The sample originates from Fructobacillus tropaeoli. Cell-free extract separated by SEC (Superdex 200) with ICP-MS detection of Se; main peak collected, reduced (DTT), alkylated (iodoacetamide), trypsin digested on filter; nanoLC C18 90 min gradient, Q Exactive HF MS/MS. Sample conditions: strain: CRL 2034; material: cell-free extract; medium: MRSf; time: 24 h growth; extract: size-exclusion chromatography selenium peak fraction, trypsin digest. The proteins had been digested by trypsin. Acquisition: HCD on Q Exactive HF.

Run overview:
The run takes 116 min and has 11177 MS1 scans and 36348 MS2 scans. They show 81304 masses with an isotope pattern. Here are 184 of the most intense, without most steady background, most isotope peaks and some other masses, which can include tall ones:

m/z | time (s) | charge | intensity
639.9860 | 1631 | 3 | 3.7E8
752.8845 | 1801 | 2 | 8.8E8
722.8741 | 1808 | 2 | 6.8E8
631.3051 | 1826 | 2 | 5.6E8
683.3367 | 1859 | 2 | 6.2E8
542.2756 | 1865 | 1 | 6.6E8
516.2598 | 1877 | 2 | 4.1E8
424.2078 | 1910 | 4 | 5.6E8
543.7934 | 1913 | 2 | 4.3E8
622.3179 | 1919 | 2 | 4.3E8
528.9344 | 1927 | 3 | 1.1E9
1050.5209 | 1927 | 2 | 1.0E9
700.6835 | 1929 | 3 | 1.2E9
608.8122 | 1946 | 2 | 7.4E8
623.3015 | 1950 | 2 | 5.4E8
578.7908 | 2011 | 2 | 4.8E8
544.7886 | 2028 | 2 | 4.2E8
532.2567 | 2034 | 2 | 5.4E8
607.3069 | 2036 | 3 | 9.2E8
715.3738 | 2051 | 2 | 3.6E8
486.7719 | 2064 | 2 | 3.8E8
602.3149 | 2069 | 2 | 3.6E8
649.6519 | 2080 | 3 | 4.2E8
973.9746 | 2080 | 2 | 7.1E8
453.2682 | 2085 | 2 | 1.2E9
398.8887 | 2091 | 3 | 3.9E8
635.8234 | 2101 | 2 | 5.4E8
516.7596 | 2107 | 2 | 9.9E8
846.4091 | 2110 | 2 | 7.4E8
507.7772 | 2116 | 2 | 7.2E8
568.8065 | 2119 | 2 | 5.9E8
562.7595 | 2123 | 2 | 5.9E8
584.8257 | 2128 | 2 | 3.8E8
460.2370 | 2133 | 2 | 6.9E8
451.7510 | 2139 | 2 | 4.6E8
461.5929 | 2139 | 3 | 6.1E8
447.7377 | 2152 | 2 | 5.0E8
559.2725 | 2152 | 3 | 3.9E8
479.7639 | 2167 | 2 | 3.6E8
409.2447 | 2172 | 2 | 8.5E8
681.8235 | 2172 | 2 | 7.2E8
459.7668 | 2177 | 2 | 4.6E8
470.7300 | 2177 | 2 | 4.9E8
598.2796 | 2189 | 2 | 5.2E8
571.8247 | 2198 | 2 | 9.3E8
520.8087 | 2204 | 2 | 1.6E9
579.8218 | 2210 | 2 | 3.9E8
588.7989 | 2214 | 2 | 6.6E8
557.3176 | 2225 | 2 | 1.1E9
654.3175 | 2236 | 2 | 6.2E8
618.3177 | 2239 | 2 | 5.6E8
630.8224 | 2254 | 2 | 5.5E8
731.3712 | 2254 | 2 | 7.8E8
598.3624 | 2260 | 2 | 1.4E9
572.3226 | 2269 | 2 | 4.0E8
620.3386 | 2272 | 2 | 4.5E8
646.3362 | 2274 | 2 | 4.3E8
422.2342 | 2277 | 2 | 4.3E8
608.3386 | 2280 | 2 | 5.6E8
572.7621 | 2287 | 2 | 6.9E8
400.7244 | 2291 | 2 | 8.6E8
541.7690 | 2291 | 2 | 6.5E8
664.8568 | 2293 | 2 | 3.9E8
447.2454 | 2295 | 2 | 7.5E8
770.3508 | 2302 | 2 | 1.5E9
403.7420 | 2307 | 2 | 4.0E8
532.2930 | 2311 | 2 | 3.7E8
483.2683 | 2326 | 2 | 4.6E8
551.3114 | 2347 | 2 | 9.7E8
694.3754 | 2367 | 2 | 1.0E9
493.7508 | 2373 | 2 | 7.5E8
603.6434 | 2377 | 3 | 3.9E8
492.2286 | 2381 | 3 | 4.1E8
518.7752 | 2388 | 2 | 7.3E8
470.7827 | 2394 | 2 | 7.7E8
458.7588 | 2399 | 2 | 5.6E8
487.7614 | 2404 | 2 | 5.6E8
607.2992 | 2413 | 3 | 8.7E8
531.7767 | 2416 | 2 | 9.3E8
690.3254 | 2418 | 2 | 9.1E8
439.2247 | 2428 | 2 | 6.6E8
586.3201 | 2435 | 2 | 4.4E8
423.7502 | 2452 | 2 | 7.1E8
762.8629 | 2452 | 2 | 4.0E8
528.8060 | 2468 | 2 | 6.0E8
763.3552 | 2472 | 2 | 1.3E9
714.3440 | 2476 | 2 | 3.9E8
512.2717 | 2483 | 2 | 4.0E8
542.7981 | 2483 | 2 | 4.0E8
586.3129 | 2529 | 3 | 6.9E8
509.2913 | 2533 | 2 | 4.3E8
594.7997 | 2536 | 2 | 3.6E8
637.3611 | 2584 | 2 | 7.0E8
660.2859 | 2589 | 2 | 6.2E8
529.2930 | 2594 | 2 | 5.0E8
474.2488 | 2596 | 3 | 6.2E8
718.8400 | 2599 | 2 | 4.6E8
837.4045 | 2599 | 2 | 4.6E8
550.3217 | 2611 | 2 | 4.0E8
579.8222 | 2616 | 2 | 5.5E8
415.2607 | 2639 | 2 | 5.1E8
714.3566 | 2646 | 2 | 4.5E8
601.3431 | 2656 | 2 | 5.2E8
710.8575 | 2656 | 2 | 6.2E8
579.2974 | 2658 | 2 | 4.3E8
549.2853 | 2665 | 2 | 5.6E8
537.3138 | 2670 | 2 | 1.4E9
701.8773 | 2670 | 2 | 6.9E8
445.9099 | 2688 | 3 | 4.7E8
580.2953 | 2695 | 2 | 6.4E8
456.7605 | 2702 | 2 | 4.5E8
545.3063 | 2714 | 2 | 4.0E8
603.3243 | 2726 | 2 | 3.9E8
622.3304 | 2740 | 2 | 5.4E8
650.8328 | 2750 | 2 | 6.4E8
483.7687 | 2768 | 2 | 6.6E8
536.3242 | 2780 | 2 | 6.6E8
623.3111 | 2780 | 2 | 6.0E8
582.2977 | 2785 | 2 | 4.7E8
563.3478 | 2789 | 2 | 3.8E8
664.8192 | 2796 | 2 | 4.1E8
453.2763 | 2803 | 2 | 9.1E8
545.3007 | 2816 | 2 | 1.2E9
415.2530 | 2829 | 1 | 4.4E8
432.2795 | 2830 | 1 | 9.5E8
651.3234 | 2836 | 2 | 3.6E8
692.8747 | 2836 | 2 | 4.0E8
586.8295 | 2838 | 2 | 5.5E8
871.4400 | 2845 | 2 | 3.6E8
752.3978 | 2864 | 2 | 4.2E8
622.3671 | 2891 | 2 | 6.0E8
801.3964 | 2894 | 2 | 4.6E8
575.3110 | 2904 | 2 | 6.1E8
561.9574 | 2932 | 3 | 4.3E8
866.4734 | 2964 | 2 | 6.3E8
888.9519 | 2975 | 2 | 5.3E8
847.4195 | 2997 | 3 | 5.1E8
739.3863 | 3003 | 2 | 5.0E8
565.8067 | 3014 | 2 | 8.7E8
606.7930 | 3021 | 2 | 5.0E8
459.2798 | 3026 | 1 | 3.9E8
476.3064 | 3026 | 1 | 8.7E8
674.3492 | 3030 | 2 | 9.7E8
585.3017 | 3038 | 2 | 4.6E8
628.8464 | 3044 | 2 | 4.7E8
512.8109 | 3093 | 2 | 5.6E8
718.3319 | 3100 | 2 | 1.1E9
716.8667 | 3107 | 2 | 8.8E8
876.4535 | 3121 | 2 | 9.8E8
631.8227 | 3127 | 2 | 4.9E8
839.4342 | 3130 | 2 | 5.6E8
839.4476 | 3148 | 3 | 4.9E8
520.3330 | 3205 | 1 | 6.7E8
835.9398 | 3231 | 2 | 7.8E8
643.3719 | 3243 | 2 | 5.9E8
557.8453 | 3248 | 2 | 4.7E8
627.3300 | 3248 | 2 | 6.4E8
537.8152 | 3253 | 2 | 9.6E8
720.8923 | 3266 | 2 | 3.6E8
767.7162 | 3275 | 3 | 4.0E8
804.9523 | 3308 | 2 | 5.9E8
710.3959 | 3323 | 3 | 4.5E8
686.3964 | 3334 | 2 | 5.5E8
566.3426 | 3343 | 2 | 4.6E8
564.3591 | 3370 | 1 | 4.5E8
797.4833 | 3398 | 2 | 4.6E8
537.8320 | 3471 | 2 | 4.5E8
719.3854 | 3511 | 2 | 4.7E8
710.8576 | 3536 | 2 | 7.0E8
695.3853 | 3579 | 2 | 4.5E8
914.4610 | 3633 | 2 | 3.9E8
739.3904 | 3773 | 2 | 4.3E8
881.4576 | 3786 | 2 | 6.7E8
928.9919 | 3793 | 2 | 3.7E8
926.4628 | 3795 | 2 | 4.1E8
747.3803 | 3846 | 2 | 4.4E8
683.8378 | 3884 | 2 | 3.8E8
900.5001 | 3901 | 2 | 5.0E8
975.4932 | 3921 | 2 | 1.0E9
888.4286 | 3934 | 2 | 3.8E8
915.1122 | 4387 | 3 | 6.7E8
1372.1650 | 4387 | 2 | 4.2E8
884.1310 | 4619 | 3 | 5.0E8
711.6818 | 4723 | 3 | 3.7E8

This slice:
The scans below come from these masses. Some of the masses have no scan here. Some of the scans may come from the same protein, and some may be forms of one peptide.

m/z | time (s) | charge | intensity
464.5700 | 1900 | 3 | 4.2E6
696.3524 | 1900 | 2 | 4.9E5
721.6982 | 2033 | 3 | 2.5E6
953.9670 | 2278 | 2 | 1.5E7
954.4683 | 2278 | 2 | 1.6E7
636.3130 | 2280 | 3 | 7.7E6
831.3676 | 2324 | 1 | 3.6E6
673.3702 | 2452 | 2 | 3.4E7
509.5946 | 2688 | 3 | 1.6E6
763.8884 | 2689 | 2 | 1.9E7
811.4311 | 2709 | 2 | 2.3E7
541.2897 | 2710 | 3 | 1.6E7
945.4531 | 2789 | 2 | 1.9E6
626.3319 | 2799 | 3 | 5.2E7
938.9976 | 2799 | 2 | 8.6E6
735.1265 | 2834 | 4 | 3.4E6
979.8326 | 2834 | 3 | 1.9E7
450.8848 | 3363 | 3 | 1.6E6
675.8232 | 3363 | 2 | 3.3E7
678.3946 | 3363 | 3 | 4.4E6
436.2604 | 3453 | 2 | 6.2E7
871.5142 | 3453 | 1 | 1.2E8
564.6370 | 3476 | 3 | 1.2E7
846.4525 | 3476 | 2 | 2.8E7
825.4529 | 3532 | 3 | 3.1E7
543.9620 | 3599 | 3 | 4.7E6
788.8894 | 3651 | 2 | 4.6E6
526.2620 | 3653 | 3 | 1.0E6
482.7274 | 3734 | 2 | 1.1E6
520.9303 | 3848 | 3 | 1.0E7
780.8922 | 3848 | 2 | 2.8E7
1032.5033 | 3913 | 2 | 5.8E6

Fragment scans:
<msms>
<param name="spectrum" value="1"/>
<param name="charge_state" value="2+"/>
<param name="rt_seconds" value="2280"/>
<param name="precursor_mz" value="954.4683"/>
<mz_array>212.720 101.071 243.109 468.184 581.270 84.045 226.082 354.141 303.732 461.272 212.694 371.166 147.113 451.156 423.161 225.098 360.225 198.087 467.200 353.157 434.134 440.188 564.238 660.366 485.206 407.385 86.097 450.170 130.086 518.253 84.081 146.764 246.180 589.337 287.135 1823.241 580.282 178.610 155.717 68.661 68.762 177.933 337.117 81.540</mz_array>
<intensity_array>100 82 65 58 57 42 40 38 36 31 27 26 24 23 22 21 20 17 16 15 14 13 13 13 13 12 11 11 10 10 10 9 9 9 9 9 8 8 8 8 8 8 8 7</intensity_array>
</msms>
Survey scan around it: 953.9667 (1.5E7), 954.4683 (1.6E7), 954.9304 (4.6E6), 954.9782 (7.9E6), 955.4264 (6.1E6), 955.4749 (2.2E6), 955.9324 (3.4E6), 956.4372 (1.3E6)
Call: QNQNLATAYQDAQTNVK as its M+1 isotope (confidence 99%)
Interpreted peaks:
84.045 immonium Q-NH3
84.081 immonium K-NH3
86.097 immonium L/I
101.071 a1
130.086 y1-NH3
147.113 y1
225.098 b2-H2O
226.082 b2-NH3
243.109 b2
246.180 y2
353.157 b3-H2O
354.141 b3-NH3
360.225 y3
371.166 b3
461.272 y4
467.200 b4-H2O
468.184 b4-NH3
485.206 b4
580.282 b5-H2O
581.270 b5-NH3
589.337 y5
660.366 y6

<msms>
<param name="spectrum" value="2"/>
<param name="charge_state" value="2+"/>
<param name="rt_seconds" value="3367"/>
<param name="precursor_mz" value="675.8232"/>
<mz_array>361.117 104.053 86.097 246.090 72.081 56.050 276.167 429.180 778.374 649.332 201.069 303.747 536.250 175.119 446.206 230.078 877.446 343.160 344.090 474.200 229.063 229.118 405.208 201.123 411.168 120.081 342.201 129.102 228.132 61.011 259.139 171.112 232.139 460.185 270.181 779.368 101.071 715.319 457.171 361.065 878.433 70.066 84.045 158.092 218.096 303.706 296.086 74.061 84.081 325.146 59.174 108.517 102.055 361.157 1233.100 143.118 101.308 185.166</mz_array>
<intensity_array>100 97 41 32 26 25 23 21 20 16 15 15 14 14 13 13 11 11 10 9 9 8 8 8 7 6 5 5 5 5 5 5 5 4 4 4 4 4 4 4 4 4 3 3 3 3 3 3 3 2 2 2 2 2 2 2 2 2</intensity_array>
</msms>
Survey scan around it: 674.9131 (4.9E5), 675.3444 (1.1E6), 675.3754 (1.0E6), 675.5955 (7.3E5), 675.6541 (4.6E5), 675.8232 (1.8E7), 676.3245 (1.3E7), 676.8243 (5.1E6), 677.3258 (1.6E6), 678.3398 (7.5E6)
Call: MNDIVEIMETR (confidence 99%)
Interpreted peaks:
72.081 immonium V
74.061 immonium T
84.045 immonium E-H2O
86.097 immonium L/I
102.055 immonium E
104.053 immonium M
158.092 y1-NH3
175.119 y1
201.123 internal-DI-CO
218.096 a2
229.063 b2-NH3
229.118 internal-DI
230.078 internal-ND
246.090 b2
259.139 y2-NH3
276.167 y2
342.201 internal-IVE
343.160 internal-NDI
344.090 b3-NH3
361.117 b3
405.208 y3
446.206 a4
457.171 b4-NH3
474.200 b4
536.250 y4
649.332 y5
778.374 y6
877.446 y7

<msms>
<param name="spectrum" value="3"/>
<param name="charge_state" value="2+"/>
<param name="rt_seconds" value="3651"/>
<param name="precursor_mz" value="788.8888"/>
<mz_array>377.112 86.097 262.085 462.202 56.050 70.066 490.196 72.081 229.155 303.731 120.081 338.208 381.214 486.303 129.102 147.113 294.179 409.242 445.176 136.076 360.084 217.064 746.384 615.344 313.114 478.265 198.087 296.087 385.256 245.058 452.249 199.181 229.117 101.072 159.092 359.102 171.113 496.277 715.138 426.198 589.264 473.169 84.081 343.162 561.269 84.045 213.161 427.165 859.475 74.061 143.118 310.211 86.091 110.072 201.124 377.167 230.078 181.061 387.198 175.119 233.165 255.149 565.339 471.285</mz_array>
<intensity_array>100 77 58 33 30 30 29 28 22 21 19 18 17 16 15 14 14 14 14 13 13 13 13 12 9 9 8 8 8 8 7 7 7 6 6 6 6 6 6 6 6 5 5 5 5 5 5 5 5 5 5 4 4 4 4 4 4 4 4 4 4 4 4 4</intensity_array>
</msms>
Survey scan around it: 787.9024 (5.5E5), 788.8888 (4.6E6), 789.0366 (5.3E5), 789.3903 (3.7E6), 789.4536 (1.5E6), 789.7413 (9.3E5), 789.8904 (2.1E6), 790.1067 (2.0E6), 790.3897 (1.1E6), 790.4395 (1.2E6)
Call: M(+15.99)NDIVEIMETRPL (confidence 99%)
Interpreted peaks:
70.066 immonium P
72.081 immonium V
74.061 immonium T
84.045 immonium E-H2O
86.097 immonium L/I
198.087 b2-CH4SO
201.124 internal-DI-CO
213.161 internal-IV
229.117 internal-DI
229.155 y2
230.078 internal-ND
245.058 b2-NH3
262.085 b2
313.114 b3-CH4SO
343.162 internal-NDI
359.102 b3-H2O
360.084 b3-NH3
377.112 b3
385.256 y3
387.198 internal-ETR
426.198 b4-CH4SO
462.202 a4
473.169 b4-NH3
486.303 y4
490.196 b4
561.269 a5
589.264 b5
615.344 y5
746.384 y6
859.475 y7

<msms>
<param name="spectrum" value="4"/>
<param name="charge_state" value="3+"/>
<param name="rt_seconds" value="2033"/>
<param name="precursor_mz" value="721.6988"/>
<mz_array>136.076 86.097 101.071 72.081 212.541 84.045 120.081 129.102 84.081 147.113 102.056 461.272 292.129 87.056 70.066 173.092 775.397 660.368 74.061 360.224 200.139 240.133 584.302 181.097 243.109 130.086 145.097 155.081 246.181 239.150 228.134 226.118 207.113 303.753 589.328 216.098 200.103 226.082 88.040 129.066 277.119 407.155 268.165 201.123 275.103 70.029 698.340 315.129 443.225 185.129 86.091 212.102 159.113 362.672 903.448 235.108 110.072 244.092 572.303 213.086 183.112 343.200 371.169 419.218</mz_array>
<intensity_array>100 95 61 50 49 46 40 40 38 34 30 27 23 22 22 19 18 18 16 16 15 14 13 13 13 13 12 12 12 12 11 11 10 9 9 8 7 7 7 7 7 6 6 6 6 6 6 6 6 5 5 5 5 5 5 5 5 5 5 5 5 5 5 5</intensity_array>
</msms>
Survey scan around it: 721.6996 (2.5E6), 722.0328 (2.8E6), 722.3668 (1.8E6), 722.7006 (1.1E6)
Call: QKQNQNLATAYQDAQTNVK (confidence 90%)
Interpreted peaks:
72.081 immonium V
74.061 y1++
84.045 immonium Q-NH3
84.081 immonium K-NH3
86.097 immonium L/I
87.056 immonium N
88.040 immonium D
101.071 a1
120.081 b2-H2O++
129.102 y1-H2O
130.086 y1-NH3
136.076 immonium Y
145.097 internal-AT-CO
147.113 y1
155.081 internal-AT-H2O
173.092 internal-AT
185.129 internal-LA
200.103 internal-AQ
200.139 internal-NL-CO
207.113 internal-AY-CO
216.098 internal-TN
228.134 internal-NL
235.108 internal-AY
239.150 b2-H2O
240.133 b2-NH3
243.109 internal-QN
244.092 internal-QD
246.181 y2
292.129 internal-YQ
315.129 internal-QDA
343.200 y3-NH3
360.224 y3
362.672 b6-NH3++
371.169 internal-QNQ
407.155 internal-YQD
419.218 b7-NH3++
443.225 y8-H2O++
461.272 y4
572.303 y5-NH3
589.328 y5
660.368 y6
775.397 y7
903.448 y8

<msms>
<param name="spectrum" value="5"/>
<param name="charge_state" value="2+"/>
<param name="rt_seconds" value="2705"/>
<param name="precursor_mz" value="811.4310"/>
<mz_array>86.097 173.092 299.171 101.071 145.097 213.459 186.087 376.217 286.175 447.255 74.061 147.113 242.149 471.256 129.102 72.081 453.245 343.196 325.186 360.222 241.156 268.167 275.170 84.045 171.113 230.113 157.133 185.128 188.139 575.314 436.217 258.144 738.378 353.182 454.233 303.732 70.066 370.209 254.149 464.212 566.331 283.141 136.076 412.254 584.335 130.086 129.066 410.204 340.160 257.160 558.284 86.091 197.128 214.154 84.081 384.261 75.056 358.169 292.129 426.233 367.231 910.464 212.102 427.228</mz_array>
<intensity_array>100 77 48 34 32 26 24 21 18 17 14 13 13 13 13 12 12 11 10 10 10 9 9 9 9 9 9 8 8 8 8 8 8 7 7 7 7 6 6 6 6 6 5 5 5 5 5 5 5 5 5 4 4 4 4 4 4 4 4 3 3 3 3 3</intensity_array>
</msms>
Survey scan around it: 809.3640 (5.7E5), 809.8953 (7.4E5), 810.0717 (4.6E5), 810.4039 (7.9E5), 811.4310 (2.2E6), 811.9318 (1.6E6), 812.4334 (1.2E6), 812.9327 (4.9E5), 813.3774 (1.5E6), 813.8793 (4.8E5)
Call: TALGQLQATYQATQK (confidence 99%)
Interpreted peaks:
74.061 a1
84.045 immonium Q-NH3
84.081 immonium K-NH3
86.097 immonium L/I
101.071 immonium Q
129.102 y1-H2O
130.086 y1-NH3
136.076 immonium Y
145.097 a2
147.113 y1
157.133 internal-AL-CO
171.113 internal-LG
173.092 b2
185.128 internal-AL
186.087 internal-GQ
212.102 internal-TQ-H2O
214.154 internal-QL-CO
230.113 internal-TQ
242.149 internal-QL
257.160 y2-H2O
258.144 y2-NH3
268.167 b3-H2O
275.170 y2
286.175 b3
292.129 internal-YQ
299.171 internal-LGQ
325.186 b4-H2O
343.196 b4
370.209 internal-QLQ
376.217 y3
412.254 internal-LGQL
427.228 internal-GQLQ
447.255 y4
453.245 b5-H2O
454.233 b5-NH3
464.212 internal-QATY
471.256 b5
558.284 y5-NH3
566.331 b6-H2O
575.314 y5
584.335 b6
738.378 y6
910.464 y8

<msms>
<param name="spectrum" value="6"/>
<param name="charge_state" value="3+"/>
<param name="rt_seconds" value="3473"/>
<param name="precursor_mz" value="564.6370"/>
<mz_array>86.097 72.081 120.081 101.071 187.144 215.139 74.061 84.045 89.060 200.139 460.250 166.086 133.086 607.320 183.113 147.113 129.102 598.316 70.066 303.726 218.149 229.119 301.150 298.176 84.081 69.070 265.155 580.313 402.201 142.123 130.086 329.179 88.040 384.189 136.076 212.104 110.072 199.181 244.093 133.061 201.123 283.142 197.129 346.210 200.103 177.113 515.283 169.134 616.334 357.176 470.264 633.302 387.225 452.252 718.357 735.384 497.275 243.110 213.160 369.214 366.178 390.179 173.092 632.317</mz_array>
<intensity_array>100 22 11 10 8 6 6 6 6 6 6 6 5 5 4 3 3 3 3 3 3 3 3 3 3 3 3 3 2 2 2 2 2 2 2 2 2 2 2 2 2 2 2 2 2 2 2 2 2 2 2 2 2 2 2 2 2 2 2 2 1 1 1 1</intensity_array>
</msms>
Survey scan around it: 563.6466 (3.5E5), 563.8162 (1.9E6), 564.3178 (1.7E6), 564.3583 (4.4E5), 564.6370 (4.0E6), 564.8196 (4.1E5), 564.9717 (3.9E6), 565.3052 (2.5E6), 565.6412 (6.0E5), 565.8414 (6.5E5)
Call: LTTAQTILDQFNQAK (confidence 99%)
Interpreted peaks:
74.061 y1++
84.045 immonium Q-NH3
84.081 immonium K-NH3
86.097 immonium L/I
88.040 immonium D
101.071 immonium Q
120.081 immonium F
129.102 y1-H2O
130.086 y1-NH3
147.113 y1
173.092 internal-TA
187.144 a2
197.129 b2-H2O
200.103 internal-AQ
200.139 y2-H2O
201.123 y2-NH3
215.139 b2
218.149 y2
229.119 internal-LD
243.110 internal-NQ
244.093 internal-DQ
283.142 internal-TAQ-H2O
298.176 b3-H2O
301.150 internal-TAQ
329.179 y3-NH3
346.210 y3
357.176 internal-LDQ
369.214 b4-H2O
387.225 b4
390.179 internal-QFN
402.201 internal-TTAQ
460.250 y4
470.264 internal-ILDQ
497.275 b5-H2O
515.283 b5
580.313 y10-H2O++
598.316 b6-H2O
607.320 y5
616.334 b6
718.357 y6-NH3
735.384 y6

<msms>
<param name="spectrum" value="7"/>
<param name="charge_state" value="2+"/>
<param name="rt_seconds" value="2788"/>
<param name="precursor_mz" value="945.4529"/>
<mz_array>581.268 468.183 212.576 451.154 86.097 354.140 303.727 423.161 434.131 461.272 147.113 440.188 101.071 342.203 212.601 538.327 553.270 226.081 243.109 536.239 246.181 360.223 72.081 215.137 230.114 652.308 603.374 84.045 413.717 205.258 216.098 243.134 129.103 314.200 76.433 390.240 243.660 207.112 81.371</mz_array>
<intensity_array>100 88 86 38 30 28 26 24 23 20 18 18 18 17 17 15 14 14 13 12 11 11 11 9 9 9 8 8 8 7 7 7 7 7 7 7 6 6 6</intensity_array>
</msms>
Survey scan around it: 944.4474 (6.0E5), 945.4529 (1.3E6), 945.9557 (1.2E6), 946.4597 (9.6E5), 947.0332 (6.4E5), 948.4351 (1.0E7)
Compared with scan 4, the neutral mass is about 273.18 Da lighter. Shared peaks include that scan's y1, y2, y3 and y4.
Call: (-17.03)-QNQNLATAYQDAQTNVK (confidence 99%)
Interpreted peaks:
72.081 immonium V
84.045 a1
86.097 immonium L/I
101.071 immonium Q
129.103 y1-H2O
147.113 y1
216.098 internal-TN
226.081 b2
230.114 internal-QT
243.109 internal-NQ
246.181 y2
354.140 b3
360.223 y3
440.188 a4
451.154 b4-NH3
461.272 y4
468.183 b4
553.270 a5
581.268 b5
652.308 b6

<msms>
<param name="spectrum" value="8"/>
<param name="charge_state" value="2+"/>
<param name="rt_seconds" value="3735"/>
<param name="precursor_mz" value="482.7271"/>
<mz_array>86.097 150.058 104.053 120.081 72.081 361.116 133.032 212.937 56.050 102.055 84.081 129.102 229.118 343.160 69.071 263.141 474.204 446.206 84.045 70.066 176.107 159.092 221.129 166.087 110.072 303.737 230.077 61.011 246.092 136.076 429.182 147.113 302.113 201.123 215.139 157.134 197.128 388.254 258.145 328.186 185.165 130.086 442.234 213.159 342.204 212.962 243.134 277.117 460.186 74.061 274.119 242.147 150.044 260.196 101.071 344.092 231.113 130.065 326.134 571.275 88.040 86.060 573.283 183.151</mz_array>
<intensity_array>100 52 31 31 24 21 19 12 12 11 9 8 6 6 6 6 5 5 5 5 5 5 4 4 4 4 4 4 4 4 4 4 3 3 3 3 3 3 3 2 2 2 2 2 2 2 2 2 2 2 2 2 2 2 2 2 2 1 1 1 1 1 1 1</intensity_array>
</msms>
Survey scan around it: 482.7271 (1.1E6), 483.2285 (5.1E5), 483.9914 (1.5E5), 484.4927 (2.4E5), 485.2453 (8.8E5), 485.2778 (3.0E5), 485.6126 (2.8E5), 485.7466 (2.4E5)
Against scan 2, this peptide measures about 386.19 Da lighter. Shared peaks include that scan's b2, b3 and b4. Shifted by that mass: scan 2's y4 to 150.058 (y1 here), y5 to 263.141 (y2 here).
Call: MNDIVEIM (confidence 95%)
Interpreted peaks:
72.081 immonium V
84.045 immonium E-H2O
86.097 immonium L/I
88.040 immonium D
102.055 immonium E
104.053 immonium M
150.058 y1
185.165 internal-IV-CO
201.123 internal-DI-CO
213.159 internal-IV
215.139 internal-EI-CO
229.118 internal-DI
230.077 internal-ND
243.134 internal-EI
246.092 b2
263.141 y2
328.186 internal-DIV
342.204 internal-IVE
343.160 internal-NDI
344.092 b3-NH3
361.116 b3
446.206 a4
474.204 b4

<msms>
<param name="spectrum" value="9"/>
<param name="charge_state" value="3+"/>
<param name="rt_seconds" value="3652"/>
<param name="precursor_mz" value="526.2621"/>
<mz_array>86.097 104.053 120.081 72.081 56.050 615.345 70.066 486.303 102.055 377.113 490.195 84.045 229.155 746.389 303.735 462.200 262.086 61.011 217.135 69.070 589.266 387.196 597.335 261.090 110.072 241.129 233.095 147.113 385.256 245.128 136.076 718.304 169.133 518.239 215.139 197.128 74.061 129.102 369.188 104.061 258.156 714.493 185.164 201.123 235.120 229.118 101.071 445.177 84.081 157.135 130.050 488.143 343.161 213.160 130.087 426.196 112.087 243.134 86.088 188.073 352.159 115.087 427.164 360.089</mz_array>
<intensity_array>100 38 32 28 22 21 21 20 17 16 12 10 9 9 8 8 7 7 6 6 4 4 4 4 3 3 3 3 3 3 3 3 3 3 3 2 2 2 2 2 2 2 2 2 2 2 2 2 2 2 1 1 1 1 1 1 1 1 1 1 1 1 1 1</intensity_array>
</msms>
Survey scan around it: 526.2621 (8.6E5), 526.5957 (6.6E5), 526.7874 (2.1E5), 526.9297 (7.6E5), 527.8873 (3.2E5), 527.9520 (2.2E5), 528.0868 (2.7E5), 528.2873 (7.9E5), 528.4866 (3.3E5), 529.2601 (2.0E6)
Same neutral mass as scan 3, in a different charge state and at about the same time. Shared peaks include that scan's b3, b4, b5, y2, y3, y4, y5 and y6.
Call: M(+15.99)NDIVEIMETRPL (confidence 99%)
Interpreted peaks:
70.066 immonium P
72.081 immonium V
74.061 immonium T
84.045 immonium E-H2O
86.097 immonium L/I
102.055 immonium E
104.053 immonium M
112.087 immonium R-NH3
185.164 internal-IV-CO
201.123 internal-DI-CO
213.160 internal-IV
215.139 internal-EI-CO
229.118 internal-DI
229.155 y2
233.095 internal-ME-CO
243.134 internal-EI
258.156 internal-TR
261.090 internal-ME
262.086 b2
343.161 internal-NDI
360.089 b3-NH3
369.188 internal-ETR-H2O
377.113 b3
385.256 y3
387.196 internal-ETR
426.196 b4-CH4SO
462.200 a4
486.303 y4
490.195 b4
518.239 internal-METR
589.266 b5
597.335 y5-H2O
615.345 y5
718.304 b6
746.389 y6

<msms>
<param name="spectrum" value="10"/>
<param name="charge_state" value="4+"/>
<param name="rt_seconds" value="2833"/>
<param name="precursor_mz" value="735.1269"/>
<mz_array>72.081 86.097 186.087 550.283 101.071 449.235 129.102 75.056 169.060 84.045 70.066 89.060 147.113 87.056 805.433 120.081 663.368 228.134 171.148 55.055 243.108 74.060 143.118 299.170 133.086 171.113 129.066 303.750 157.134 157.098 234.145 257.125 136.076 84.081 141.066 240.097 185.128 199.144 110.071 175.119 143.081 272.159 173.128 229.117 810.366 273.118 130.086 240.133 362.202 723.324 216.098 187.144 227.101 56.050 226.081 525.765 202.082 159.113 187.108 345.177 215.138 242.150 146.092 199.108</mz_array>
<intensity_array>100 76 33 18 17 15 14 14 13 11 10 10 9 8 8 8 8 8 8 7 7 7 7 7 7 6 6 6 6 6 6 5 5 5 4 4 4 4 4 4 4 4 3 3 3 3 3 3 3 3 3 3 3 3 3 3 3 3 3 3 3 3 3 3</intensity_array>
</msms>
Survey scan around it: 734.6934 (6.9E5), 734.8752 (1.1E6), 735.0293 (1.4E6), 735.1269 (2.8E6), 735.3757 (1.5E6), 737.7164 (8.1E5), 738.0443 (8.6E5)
Call: GQLNSDHVAGVALDQQQSNAVAALTSQSK (confidence 90%)
Interpreted peaks:
72.081 immonium V
74.060 y1++
84.045 immonium Q-NH3
84.081 immonium K-NH3
86.097 immonium L/I
87.056 immonium N
101.071 immonium Q
110.071 immonium H
129.066 internal-AG
129.102 y1-H2O
130.086 y1-NH3
143.081 internal-AA
143.118 internal-VA-CO
147.113 y1
157.098 internal-GV
157.134 internal-AL-CO
169.060 b2-NH3
171.113 internal-VA
185.128 internal-AL
186.087 b2
187.144 internal-LT-CO
202.082 internal-NS
215.138 internal-LT
216.098 internal-QS
228.134 internal-LN
229.117 internal-LD
234.145 y2
242.150 internal-QL
257.125 internal-QQ
273.118 internal-SNA
299.170 b3
345.177 y3-NH3
362.202 y3
449.235 y4
550.283 y5
663.368 y6
805.433 y8

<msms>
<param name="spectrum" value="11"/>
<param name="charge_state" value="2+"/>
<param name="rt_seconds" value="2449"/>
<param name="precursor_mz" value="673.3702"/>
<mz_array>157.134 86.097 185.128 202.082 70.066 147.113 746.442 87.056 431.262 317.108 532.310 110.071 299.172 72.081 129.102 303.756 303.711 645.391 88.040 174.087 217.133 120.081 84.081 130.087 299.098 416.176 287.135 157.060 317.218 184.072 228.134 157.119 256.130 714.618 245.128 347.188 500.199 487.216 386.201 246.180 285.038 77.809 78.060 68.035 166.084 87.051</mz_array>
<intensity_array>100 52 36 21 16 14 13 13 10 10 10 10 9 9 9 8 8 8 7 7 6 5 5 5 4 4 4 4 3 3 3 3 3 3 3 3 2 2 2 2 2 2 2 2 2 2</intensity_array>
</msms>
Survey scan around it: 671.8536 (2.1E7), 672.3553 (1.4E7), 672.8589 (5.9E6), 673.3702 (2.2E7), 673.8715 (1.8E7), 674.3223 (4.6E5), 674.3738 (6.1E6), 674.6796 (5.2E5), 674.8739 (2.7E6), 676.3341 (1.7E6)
Call: AINSDVTLTNAVK (confidence 99%)
Interpreted peaks:
72.081 immonium V
84.081 immonium K-NH3
86.097 immonium L/I
87.056 immonium N
88.040 immonium D
129.102 y1-H2O
130.087 y1-NH3
147.113 y1
157.134 a2
174.087 internal-NS-CO
184.072 internal-NS-H2O
185.128 b2
202.082 internal-NS
228.134 internal-IN
246.180 y2
287.135 internal-TNA
299.098 internal-NSD-H2O
299.172 b3
317.108 internal-NSD
317.218 y3
386.201 b4
416.176 internal-NSDV
431.262 y4
532.310 y5
645.391 y6
746.442 y7

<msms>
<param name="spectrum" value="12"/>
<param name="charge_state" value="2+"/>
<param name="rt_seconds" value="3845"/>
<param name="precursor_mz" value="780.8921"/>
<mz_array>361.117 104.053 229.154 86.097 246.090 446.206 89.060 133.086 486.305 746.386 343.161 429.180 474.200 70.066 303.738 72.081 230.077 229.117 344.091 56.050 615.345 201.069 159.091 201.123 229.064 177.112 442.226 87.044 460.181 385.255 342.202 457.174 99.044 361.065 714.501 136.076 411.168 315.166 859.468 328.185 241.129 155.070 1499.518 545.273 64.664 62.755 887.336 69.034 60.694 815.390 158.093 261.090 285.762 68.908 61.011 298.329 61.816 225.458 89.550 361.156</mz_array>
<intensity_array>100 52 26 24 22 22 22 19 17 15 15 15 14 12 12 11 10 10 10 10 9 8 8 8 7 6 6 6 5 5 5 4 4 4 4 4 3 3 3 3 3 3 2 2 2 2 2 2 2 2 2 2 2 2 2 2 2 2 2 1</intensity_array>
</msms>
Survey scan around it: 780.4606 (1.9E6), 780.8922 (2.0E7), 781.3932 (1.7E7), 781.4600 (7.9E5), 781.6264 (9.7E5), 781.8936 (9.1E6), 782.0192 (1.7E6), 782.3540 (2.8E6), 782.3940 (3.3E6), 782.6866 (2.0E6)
Against scan 3, the neutral mass is about 15.99 Da lighter. The peaks in common include scan 3's y2, y3, y4, y5, y6 and y7. Shifted by that mass: scan 3's b2 to 246.090, b3 to 361.117, b4 to 474.200.
Call: MNDIVEIMETRPL (confidence 99%)
Interpreted peaks:
70.066 immonium P
72.081 immonium V
86.097 immonium L/I
104.053 immonium M
201.123 internal-DI-CO
229.064 b2-NH3
229.117 internal-DI
229.154 y2
230.077 internal-ND
246.090 b2
261.090 internal-ME
328.185 internal-DIV
342.202 internal-IVE
343.161 internal-NDI
344.091 b3-NH3
361.117 b3
385.255 y3
442.226 internal-NDIV
446.206 a4
457.174 b4-NH3
474.200 b4
486.305 y4
615.345 y5
746.386 y6
815.390 b7
859.468 y7

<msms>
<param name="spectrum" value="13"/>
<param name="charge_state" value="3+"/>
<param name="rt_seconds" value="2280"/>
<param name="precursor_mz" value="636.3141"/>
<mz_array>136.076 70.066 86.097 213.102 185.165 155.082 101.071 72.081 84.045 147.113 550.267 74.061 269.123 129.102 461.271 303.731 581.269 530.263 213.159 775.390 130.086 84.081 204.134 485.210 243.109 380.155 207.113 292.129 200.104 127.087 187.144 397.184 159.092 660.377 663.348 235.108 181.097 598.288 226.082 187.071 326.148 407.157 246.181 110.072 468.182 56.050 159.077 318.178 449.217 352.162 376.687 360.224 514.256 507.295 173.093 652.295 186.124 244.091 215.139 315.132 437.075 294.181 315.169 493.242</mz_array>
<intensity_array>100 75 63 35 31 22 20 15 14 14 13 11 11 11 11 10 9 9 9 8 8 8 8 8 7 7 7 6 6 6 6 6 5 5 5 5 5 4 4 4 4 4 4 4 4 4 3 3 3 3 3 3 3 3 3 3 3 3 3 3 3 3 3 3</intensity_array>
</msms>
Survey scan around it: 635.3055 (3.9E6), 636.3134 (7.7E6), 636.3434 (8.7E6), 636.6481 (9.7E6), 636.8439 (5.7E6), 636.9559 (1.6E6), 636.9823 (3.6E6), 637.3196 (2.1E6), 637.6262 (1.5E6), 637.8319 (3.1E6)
Compared with scan 7, the neutral mass is about 17.03 Da heavier. Shared peaks include that scan's y1, y2, y3 and y4. Moved by the same mass: scan 7's b2 to 243.109, b4 to 485.210, b5 to 598.288.
Call: QNQNLATAYQDAQTNVK (confidence 99%)
Interpreted peaks:
72.081 immonium V
74.061 y1++
84.045 immonium Q-NH3
84.081 immonium K-NH3
86.097 immonium L/I
101.071 a1
129.102 y1-H2O
130.086 y1-NH3
136.076 immonium Y
147.113 y1
155.082 internal-AT-H2O
159.077 internal-DA-CO
173.093 internal-AT
187.071 internal-DA
200.104 internal-AQ
207.113 internal-AY-CO
226.082 b2-NH3
235.108 internal-AY
243.109 b2
244.091 internal-QD
246.181 y2
292.129 internal-YQ
315.132 internal-QDA
315.169 internal-TNV
360.224 y3
407.157 internal-YQD
461.271 y4
468.182 b4-NH3
485.210 b4
581.269 b5-NH3
598.288 b5
775.390 y7
Probable second peptide in the scan: LVPGNGAITMNGK [z=2] - y2 204.134, b2 213.159, y3 318.178, y4 449.217, y5 550.267, y6 663.348

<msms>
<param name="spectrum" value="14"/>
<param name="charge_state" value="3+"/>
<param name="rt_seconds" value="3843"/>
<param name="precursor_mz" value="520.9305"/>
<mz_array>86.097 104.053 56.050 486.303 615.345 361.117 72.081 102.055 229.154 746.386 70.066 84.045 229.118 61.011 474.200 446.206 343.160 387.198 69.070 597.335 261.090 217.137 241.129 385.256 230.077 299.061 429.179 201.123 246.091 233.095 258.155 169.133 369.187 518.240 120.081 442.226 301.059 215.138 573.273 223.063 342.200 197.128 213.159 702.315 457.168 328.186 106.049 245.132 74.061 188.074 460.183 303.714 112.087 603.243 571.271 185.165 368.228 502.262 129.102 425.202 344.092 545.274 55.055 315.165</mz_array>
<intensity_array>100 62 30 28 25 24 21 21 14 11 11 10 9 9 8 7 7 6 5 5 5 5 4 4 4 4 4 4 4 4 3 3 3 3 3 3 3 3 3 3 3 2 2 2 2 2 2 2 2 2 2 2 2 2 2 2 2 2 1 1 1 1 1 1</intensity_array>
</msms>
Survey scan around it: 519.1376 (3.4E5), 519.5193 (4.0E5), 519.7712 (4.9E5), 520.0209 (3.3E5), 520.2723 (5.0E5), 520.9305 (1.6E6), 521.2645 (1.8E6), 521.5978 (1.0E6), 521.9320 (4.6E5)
The same neutral mass as scan 12, at another charge and at about the same time. Shared peaks include scan 12's b2, b3, b4, y2, y3, y4, y5 and y6.
Call: MNDIVEIMETRPL (confidence 99%)
Interpreted peaks:
70.066 immonium P
72.081 immonium V
74.061 immonium T
84.045 immonium E-H2O
86.097 immonium L/I
102.055 immonium E
104.053 immonium M
112.087 immonium R-NH3
185.165 internal-IV-CO
201.123 internal-DI-CO
213.159 internal-IV
217.137 internal-IM-CO
229.118 internal-DI
229.154 y2
230.077 internal-ND
233.095 internal-ME-CO
245.132 internal-IM
246.091 b2
258.155 internal-TR
261.090 internal-ME
328.186 internal-DIV
342.200 internal-IVE
343.160 internal-NDI
344.092 b3-NH3
361.117 b3
368.228 y3-NH3
369.187 internal-ETR-H2O
385.256 y3
387.198 internal-ETR
442.226 internal-NDIV
446.206 a4
474.200 b4
486.303 y4
518.240 internal-METR
545.274 a5
573.273 b5
597.335 y5-H2O
615.345 y5
702.315 b6
746.386 y6

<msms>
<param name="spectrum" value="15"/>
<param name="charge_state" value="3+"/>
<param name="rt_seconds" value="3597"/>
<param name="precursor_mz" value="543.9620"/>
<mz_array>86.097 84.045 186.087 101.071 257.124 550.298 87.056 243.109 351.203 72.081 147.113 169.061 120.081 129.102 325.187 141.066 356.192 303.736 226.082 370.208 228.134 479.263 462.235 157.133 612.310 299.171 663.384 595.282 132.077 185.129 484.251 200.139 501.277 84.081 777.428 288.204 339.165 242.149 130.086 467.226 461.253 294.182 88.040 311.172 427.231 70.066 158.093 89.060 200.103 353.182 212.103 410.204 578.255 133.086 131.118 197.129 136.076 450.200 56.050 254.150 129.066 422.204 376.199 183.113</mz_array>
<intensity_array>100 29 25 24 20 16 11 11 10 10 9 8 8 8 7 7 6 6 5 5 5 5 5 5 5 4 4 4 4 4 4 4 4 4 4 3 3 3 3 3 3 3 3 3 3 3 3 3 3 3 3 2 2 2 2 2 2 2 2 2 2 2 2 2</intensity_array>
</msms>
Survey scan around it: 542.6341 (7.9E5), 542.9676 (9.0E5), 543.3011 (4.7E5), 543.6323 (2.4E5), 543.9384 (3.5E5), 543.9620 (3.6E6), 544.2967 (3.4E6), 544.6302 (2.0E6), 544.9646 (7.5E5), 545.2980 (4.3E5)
Call: ANALNQLQNLAQGFK (confidence 99%)
Interpreted peaks:
84.045 immonium Q-NH3
84.081 immonium K-NH3
86.097 immonium L/I
87.056 immonium N
101.071 immonium Q
120.081 immonium F
129.102 y1-H2O
130.086 y1-NH3
147.113 y1
157.133 internal-AL-CO
158.093 a2
169.061 b2-NH3
185.129 internal-AL
186.087 b2
200.103 internal-AQ
200.139 internal-LN-CO
228.134 internal-LN
242.149 internal-QL
243.109 internal-NQ
257.124 b3
294.182 y2
299.171 internal-NAL
351.203 y3
353.182 b4-NH3
356.192 internal-LNQ
370.208 b4
427.231 internal-ALNQ
461.253 y4-H2O
462.235 y4-NH3
467.226 b5-NH3
479.263 y4
484.251 b5
501.277 y9-NH3++
550.298 y5
595.282 b6-NH3
612.310 b6
663.384 y6
777.428 y7

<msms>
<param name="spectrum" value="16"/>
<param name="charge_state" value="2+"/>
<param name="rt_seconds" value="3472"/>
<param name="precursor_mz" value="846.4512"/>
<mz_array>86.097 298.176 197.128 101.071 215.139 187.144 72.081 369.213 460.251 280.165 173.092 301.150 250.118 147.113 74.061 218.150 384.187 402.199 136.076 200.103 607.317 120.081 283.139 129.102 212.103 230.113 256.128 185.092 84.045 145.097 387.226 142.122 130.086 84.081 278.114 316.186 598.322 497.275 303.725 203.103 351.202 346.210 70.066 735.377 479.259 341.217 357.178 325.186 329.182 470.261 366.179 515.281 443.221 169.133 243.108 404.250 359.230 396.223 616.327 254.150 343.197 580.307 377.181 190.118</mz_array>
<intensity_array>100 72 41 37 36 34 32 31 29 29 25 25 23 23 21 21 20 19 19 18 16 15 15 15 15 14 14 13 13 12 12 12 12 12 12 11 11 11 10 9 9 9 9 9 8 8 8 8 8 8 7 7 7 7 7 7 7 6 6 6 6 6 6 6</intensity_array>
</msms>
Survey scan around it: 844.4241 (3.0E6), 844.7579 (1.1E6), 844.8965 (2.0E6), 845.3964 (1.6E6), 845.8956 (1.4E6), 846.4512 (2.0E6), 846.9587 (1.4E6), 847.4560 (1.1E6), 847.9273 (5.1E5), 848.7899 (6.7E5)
Same neutral mass as scan 6, in a different charge state and at about the same time. Shared peaks include that scan's b5, b6, y1, y2, y3, y4, y5 and y6.
Call: LTTAQTILDQFNQAK (confidence 99%)
Interpreted peaks:
74.061 immonium T
84.045 immonium Q-NH3
84.081 immonium K-NH3
86.097 immonium L/I
101.071 immonium Q
120.081 immonium F
129.102 y1-H2O
130.086 y1-NH3
145.097 internal-TA-CO
147.113 y1
173.092 internal-TA
185.092 internal-TT-H2O
187.144 a2
197.128 b2-H2O
200.103 internal-AQ
203.103 internal-TT
212.103 internal-QT-H2O
215.139 b2
218.150 y2
230.113 internal-QT
243.108 internal-NQ
283.139 internal-TAQ-H2O
298.176 b3-H2O
301.150 internal-TAQ
316.186 b3
325.186 internal-QTI-H2O
329.182 y3-NH3
343.197 internal-QTI
346.210 y3
357.178 internal-LDQ
359.230 a4
369.213 b4-H2O
387.226 b4
402.199 internal-TTAQ
443.221 y4-NH3
460.251 y4
470.261 internal-ILDQ
497.275 b5-H2O
515.281 b5
580.307 y10-H2O++
598.322 b6-H2O
607.317 y5
616.327 b6
735.377 y6

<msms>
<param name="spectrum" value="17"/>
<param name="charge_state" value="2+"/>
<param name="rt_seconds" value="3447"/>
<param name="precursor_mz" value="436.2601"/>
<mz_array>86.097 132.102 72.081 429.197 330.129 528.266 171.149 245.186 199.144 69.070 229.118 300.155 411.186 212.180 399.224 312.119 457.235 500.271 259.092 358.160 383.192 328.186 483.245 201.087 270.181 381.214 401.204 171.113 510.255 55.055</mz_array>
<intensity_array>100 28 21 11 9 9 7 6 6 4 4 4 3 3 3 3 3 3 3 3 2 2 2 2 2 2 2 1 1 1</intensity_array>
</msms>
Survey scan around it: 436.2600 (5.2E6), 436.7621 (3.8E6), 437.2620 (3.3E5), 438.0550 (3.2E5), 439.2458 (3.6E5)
Call: VVEEAVIL (confidence 99%)
Interpreted peaks:
72.081 immonium V
86.097 immonium L/I
132.102 y1
171.113 internal-AV
171.149 a2
199.144 b2
201.087 internal-EA
229.118 internal-VE
245.186 y2
259.092 internal-EE
300.155 internal-EAV
312.119 internal-EEA-H2O
328.186 b3
330.129 internal-EEA
358.160 internal-VEE
429.197 internal-VEEA
500.271 a5
510.255 b5-H2O
528.266 b5

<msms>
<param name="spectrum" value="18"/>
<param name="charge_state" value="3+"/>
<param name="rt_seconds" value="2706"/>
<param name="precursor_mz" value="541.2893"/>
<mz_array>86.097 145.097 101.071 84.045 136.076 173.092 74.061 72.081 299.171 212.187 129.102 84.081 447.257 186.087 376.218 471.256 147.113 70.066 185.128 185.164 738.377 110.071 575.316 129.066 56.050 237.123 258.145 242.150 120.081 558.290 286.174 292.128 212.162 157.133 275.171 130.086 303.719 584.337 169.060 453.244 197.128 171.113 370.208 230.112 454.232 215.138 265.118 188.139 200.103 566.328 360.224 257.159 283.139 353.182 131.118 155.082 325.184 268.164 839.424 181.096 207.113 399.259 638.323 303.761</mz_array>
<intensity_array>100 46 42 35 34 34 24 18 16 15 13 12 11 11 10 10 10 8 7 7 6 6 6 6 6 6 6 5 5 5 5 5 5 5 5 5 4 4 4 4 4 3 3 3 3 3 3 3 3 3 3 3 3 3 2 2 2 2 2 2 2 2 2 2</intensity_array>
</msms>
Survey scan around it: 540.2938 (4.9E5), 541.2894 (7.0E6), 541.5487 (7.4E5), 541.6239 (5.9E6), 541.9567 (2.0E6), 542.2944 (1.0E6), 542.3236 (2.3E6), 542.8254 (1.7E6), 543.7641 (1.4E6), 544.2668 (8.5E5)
The same neutral mass as scan 5, in a different charge state and at about the same time. Shared peaks include that scan's b5, b6, y1, y2, y3, y4, y5 and y6.
Call: TALGQLQATYQATQK (confidence 99%)
Interpreted peaks:
74.061 y1++
84.045 immonium Q-NH3
84.081 immonium K-NH3
86.097 immonium L/I
101.071 immonium Q
129.102 y1-H2O
130.086 y1-NH3
136.076 immonium Y
145.097 a2
147.113 y1
155.082 b2-H2O
157.133 internal-AL-CO
171.113 internal-LG
173.092 b2
185.128 internal-AL
186.087 internal-GQ
200.103 internal-QA
230.112 internal-TQ
237.123 internal-TY-CO
242.150 internal-QL
257.159 y2-H2O
258.145 y2-NH3
265.118 internal-TY
268.164 b3-H2O
275.171 y2
286.174 b3
292.128 internal-YQ
299.171 internal-LGQ
325.184 b4-H2O
370.208 internal-QLQ
376.218 y3
447.257 y4
453.244 b5-H2O
454.232 b5-NH3
471.256 b5
558.290 y5-NH3
566.328 b6-H2O
575.316 y5
584.337 b6
738.377 y6
839.424 y7

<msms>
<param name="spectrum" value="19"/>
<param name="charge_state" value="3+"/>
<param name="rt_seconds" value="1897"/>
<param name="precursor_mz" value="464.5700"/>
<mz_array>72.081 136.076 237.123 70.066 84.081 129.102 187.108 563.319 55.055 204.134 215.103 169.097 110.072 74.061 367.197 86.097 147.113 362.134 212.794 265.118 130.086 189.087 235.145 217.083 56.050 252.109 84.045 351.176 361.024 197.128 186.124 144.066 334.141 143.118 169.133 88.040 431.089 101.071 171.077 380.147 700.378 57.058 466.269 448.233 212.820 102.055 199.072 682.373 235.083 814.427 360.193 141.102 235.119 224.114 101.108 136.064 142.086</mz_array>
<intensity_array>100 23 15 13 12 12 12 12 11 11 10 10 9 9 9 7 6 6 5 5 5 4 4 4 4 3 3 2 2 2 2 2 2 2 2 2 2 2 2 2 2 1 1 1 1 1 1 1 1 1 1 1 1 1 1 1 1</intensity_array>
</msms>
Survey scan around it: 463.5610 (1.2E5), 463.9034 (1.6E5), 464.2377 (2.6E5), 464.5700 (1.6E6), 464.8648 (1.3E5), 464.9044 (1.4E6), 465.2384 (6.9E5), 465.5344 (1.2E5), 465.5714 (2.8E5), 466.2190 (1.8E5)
Call: VDTYVNHPVYGK (confidence 99%)
Interpreted peaks:
70.066 immonium P
72.081 immonium V
74.061 y1++
84.081 immonium K-NH3
88.040 immonium D
101.108 immonium K
110.072 immonium H
129.102 y1-H2O
130.086 y1-NH3
136.076 immonium Y
147.113 y1
169.133 internal-PV-CO
186.124 y2-H2O
187.108 a2
189.087 internal-DT-CO
197.128 internal-PV
199.072 internal-DT-H2O
204.134 y2
215.103 b2
217.083 internal-DT
224.114 internal-NH-CO
235.119 internal-HP
237.123 internal-TY-CO
252.109 internal-NH
265.118 internal-TY
351.176 internal-VNH
360.193 internal-PVY
362.134 internal-DTY-H2O
367.197 y3
380.147 internal-DTY
448.233 internal-VNHP
466.269 y4
563.319 y5
700.378 y6
814.427 y7

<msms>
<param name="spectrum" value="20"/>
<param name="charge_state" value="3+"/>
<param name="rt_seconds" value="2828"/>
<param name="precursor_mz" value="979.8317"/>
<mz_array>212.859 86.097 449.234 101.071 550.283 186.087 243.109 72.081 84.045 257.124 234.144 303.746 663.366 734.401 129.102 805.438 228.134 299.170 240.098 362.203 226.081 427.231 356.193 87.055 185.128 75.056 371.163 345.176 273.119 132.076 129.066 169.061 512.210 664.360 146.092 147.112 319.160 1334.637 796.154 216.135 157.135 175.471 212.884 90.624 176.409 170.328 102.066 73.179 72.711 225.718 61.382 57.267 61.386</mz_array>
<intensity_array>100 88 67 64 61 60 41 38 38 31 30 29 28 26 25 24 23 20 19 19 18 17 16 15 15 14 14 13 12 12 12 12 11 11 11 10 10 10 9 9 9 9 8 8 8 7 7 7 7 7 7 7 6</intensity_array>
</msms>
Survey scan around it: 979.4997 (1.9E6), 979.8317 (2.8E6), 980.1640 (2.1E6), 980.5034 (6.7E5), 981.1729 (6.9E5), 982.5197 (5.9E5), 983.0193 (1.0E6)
Same neutral mass as scan 10, in a different charge state and at about the same time. The peaks in common include that scan's b3, y1, y2, y3, y4, y5, y6 and y8.
Call: GQLNSDHVAGVALDQQQSNAVAALTSQSK (confidence 90%)
Interpreted peaks:
72.081 immonium V
84.045 immonium Q-NH3
86.097 immonium L/I
87.055 immonium N
101.071 immonium Q
129.066 internal-AG
129.102 y1-H2O
147.112 y1
157.135 internal-AL-CO
169.061 b2-NH3
185.128 internal-AL
186.087 b2
216.135 y2-H2O
228.134 internal-LN
234.144 y2
257.124 internal-QQ
273.119 internal-SNA
299.170 b3
345.176 y3-NH3
356.193 internal-QLN
362.203 y3
449.234 y4
550.283 y5
663.366 y6
734.401 y7
805.438 y8

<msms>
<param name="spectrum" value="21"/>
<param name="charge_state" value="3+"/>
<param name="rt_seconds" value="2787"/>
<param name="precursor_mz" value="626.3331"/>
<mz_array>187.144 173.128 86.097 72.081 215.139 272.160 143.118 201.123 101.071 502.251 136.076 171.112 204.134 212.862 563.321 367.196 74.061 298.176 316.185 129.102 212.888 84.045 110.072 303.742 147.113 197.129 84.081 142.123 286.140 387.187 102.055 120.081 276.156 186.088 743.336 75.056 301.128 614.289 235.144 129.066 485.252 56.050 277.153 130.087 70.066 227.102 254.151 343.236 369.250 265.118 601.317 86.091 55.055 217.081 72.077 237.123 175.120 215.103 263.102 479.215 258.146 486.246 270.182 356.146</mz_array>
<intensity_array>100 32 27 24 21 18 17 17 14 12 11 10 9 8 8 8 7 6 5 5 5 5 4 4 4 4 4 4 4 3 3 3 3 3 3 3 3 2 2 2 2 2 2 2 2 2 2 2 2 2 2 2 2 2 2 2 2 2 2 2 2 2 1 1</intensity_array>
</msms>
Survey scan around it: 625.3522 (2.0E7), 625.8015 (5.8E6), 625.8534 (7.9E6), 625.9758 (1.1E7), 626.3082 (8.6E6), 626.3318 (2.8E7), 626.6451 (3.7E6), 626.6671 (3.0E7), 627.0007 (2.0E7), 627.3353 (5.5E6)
Compared with scan 19, the neutral mass is about 485.29 Da heavier. Recurring here: that scan's y1, y1++, y2, y3 and y5.
Call: TITVAVDTYVNHPVYGK (confidence 90%)
Interpreted peaks:
70.066 immonium P
72.081 immonium V
74.061 y1++
84.081 immonium K-NH3
86.097 immonium L/I
110.072 immonium H
129.102 y1-H2O
130.087 y1-NH3
136.076 immonium Y
143.118 internal-VA-CO
147.113 y1
171.112 internal-VA
173.128 internal-TV-CO
187.144 a2
197.129 b2-H2O
201.123 internal-TV
204.134 y2
215.103 internal-VD
215.139 b2
217.081 internal-DT
237.123 internal-TY-CO
254.151 internal-TVA-H2O
265.118 internal-TY
270.182 internal-VAV
272.160 internal-TVA
286.140 internal-AVD
298.176 b3-H2O
316.185 b3
367.196 y3
387.187 internal-AVDT
479.215 internal-VDTY
563.321 y5

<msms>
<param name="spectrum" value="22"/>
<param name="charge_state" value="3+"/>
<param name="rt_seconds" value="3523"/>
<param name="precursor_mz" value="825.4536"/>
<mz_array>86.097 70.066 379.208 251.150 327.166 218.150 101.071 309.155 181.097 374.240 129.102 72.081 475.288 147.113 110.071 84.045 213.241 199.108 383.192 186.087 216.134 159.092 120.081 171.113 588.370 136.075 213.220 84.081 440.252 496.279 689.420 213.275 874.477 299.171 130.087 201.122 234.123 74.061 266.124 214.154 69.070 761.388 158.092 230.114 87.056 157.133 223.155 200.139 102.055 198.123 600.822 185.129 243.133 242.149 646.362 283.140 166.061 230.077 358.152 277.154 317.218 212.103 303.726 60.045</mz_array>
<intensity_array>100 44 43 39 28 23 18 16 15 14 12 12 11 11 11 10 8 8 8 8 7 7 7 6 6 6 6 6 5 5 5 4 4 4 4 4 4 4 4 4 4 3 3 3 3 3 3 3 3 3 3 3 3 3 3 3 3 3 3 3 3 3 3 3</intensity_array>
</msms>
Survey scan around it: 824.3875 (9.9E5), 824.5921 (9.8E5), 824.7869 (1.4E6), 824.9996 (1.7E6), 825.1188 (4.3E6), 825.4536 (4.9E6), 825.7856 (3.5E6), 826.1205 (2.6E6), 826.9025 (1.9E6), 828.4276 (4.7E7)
Call: LHQPGLDLPTQIANASQTLTGVAK as its M+1 isotope (confidence 98%)
Interpreted peaks:
60.045 immonium S
70.066 immonium P
72.081 immonium V
74.061 y1++
84.045 immonium Q-NH3
84.081 immonium K-NH3
86.097 immonium L/I
87.056 immonium N
101.071 immonium Q
110.071 immonium H
129.102 y1-H2O
130.087 y1-NH3
147.113 y1
157.133 internal-IA-CO
158.092 internal-AN-CO
171.113 internal-GL
181.097 internal-PT-H2O
185.129 internal-IA
186.087 internal-AN
199.108 internal-PT
200.139 y2-H2O
201.122 y2-NH3
212.103 internal-TQ-H2O
214.154 internal-QI-CO
218.150 y2
223.155 a2
230.114 internal-TQ
242.149 internal-QI
251.150 b2
266.124 internal-HQ
283.140 internal-QPG
299.171 internal-IAN
309.155 internal-PTQ-H2O
317.218 y3
327.166 internal-PTQ
374.240 y4
379.208 b3
383.192 internal-PGLD
440.252 internal-LPTQ
475.288 y5
496.279 internal-PGLDL
588.370 y6
600.822 b11++
646.362 b6
689.420 y7
761.388 b7
874.477 b8

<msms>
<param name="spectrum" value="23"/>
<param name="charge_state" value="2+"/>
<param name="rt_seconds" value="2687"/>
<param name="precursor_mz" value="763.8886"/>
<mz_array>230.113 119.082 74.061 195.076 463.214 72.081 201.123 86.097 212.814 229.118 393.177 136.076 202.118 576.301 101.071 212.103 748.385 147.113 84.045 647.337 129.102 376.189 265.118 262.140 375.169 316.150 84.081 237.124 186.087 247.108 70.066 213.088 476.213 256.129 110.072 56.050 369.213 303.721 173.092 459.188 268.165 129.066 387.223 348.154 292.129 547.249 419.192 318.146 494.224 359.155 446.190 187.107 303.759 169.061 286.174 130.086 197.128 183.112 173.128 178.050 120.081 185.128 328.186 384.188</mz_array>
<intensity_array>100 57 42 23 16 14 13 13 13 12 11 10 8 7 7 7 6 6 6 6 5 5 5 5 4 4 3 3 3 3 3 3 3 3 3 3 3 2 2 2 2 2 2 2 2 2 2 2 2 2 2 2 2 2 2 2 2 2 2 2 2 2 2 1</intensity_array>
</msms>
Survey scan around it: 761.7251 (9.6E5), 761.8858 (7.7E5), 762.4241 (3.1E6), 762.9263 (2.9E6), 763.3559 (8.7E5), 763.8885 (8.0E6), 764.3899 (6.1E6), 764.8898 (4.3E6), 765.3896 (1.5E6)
Call: TQYTATLTALSNDK (confidence 99%)
Interpreted peaks:
74.061 a1
84.045 immonium Q-NH3
84.081 immonium K-NH3
86.097 immonium L/I
101.071 immonium Q
129.102 y1-H2O
130.086 y1-NH3
136.076 immonium Y
147.113 y1
173.092 internal-TA
173.128 internal-LS-CO
183.112 internal-LS-H2O
185.128 internal-AL
201.123 internal-LS
202.118 a2
212.103 b2-H2O
213.088 b2-NH3
230.113 b2
237.124 internal-YT-CO
247.108 internal-YT-H2O
262.140 y2
265.118 internal-YT
268.165 internal-ATL-H2O
286.174 internal-ATL
292.129 internal-QY
359.155 y3-NH3
375.169 b3-H2O
387.223 internal-TATL
393.177 b3
446.190 y4-NH3
463.214 y4
476.213 b4-H2O
494.224 b4
547.249 b5-H2O
576.301 y5
647.337 y6
748.385 y7

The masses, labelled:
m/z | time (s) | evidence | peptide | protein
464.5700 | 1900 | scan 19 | VDTYVNHPVYGK | rpsQ
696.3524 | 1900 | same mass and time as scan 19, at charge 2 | VDTYVNHPVYGK | rpsQ
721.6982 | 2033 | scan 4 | QKQNQNLATAYQDAQTNVK | Cell surface protein (A0A3F3GY07)
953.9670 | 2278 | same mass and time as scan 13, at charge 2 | QNQNLATAYQDAQTNVK | Cell surface protein (A0A3F3GY07)
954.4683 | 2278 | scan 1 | QNQNLATAYQDAQTNVK as its M+1 isotope | Cell surface protein (A0A3F3GY07)
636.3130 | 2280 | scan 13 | QNQNLATAYQDAQTNVK | Cell surface protein (A0A3F3GY07)
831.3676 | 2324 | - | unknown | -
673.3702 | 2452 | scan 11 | AINSDVTLTNAVK | Cell surface protein (A0A3F3GY07)
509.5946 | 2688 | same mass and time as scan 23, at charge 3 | TQYTATLTALSNDK | Cell surface protein (A0A3F3GY07)
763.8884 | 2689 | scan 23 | TQYTATLTALSNDK | Cell surface protein (A0A3F3GY07)
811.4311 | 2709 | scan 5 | TALGQLQATYQATQK | Cell surface protein (A0A3F3GY07)
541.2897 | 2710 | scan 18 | TALGQLQATYQATQK | Cell surface protein (A0A3F3GY07)
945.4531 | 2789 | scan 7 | (-17.03)-QNQNLATAYQDAQTNVK | Cell surface protein (A0A3F3GY07)
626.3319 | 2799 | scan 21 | TITVAVDTYVNHPVYGK | rpsQ
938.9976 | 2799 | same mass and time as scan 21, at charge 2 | TITVAVDTYVNHPVYGK | rpsQ
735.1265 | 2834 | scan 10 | GQLNSDHVAGVALDQQQSNAVAALTSQSK | Cell surface protein (A0A3F3GY07)
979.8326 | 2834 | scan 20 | GQLNSDHVAGVALDQQQSNAVAALTSQSK | Cell surface protein (A0A3F3GY07)
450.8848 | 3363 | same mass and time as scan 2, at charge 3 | MNDIVEIMETR | rpsQ
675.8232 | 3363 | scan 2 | MNDIVEIMETR | rpsQ
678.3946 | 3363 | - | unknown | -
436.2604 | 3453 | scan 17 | VVEEAVIL | rpsQ
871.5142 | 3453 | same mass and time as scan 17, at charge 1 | VVEEAVIL | rpsQ
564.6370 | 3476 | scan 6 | LTTAQTILDQFNQAK | Cell surface protein (A0A3F3GY07)
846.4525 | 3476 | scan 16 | LTTAQTILDQFNQAK | Cell surface protein (A0A3F3GY07)
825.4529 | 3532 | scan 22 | LHQPGLDLPTQIANASQTLTGVAK as its M+1 isotope | Cell surface protein (A0A3F3GY07)
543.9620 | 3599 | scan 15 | ANALNQLQNLAQGFK | Cell surface protein (A0A3F3GY07)
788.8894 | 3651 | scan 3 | M(+15.99)NDIVEIMETRPL | rpsQ
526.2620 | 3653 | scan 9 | M(+15.99)NDIVEIMETRPL | rpsQ
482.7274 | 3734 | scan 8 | MNDIVEIM | rpsQ
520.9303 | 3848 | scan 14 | MNDIVEIMETRPL | rpsQ
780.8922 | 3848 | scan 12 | MNDIVEIMETRPL | rpsQ
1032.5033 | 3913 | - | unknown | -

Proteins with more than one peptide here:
- Scans 1, 4, 5, 6, 7, 10, 11, 13, 15, 16, 18, 20, 22 and 23: 9 peptides of Cell surface protein (FTRO_0010670, A0A3F3GY07). These scans cover residues 234-277, 498-521, 592-619, 680-693, 1110-1128 and 1162-1176 of its 1409 residues.
- Scans 2, 3, 8, 9, 12, 14, 17, 19 and 21: 6 peptides of Small ribosomal subunit protein uS17 (rpsQ, A0A3F3HGP3). These scans cover residues 23-39, 58-70 and 81-88 of its 88 residues.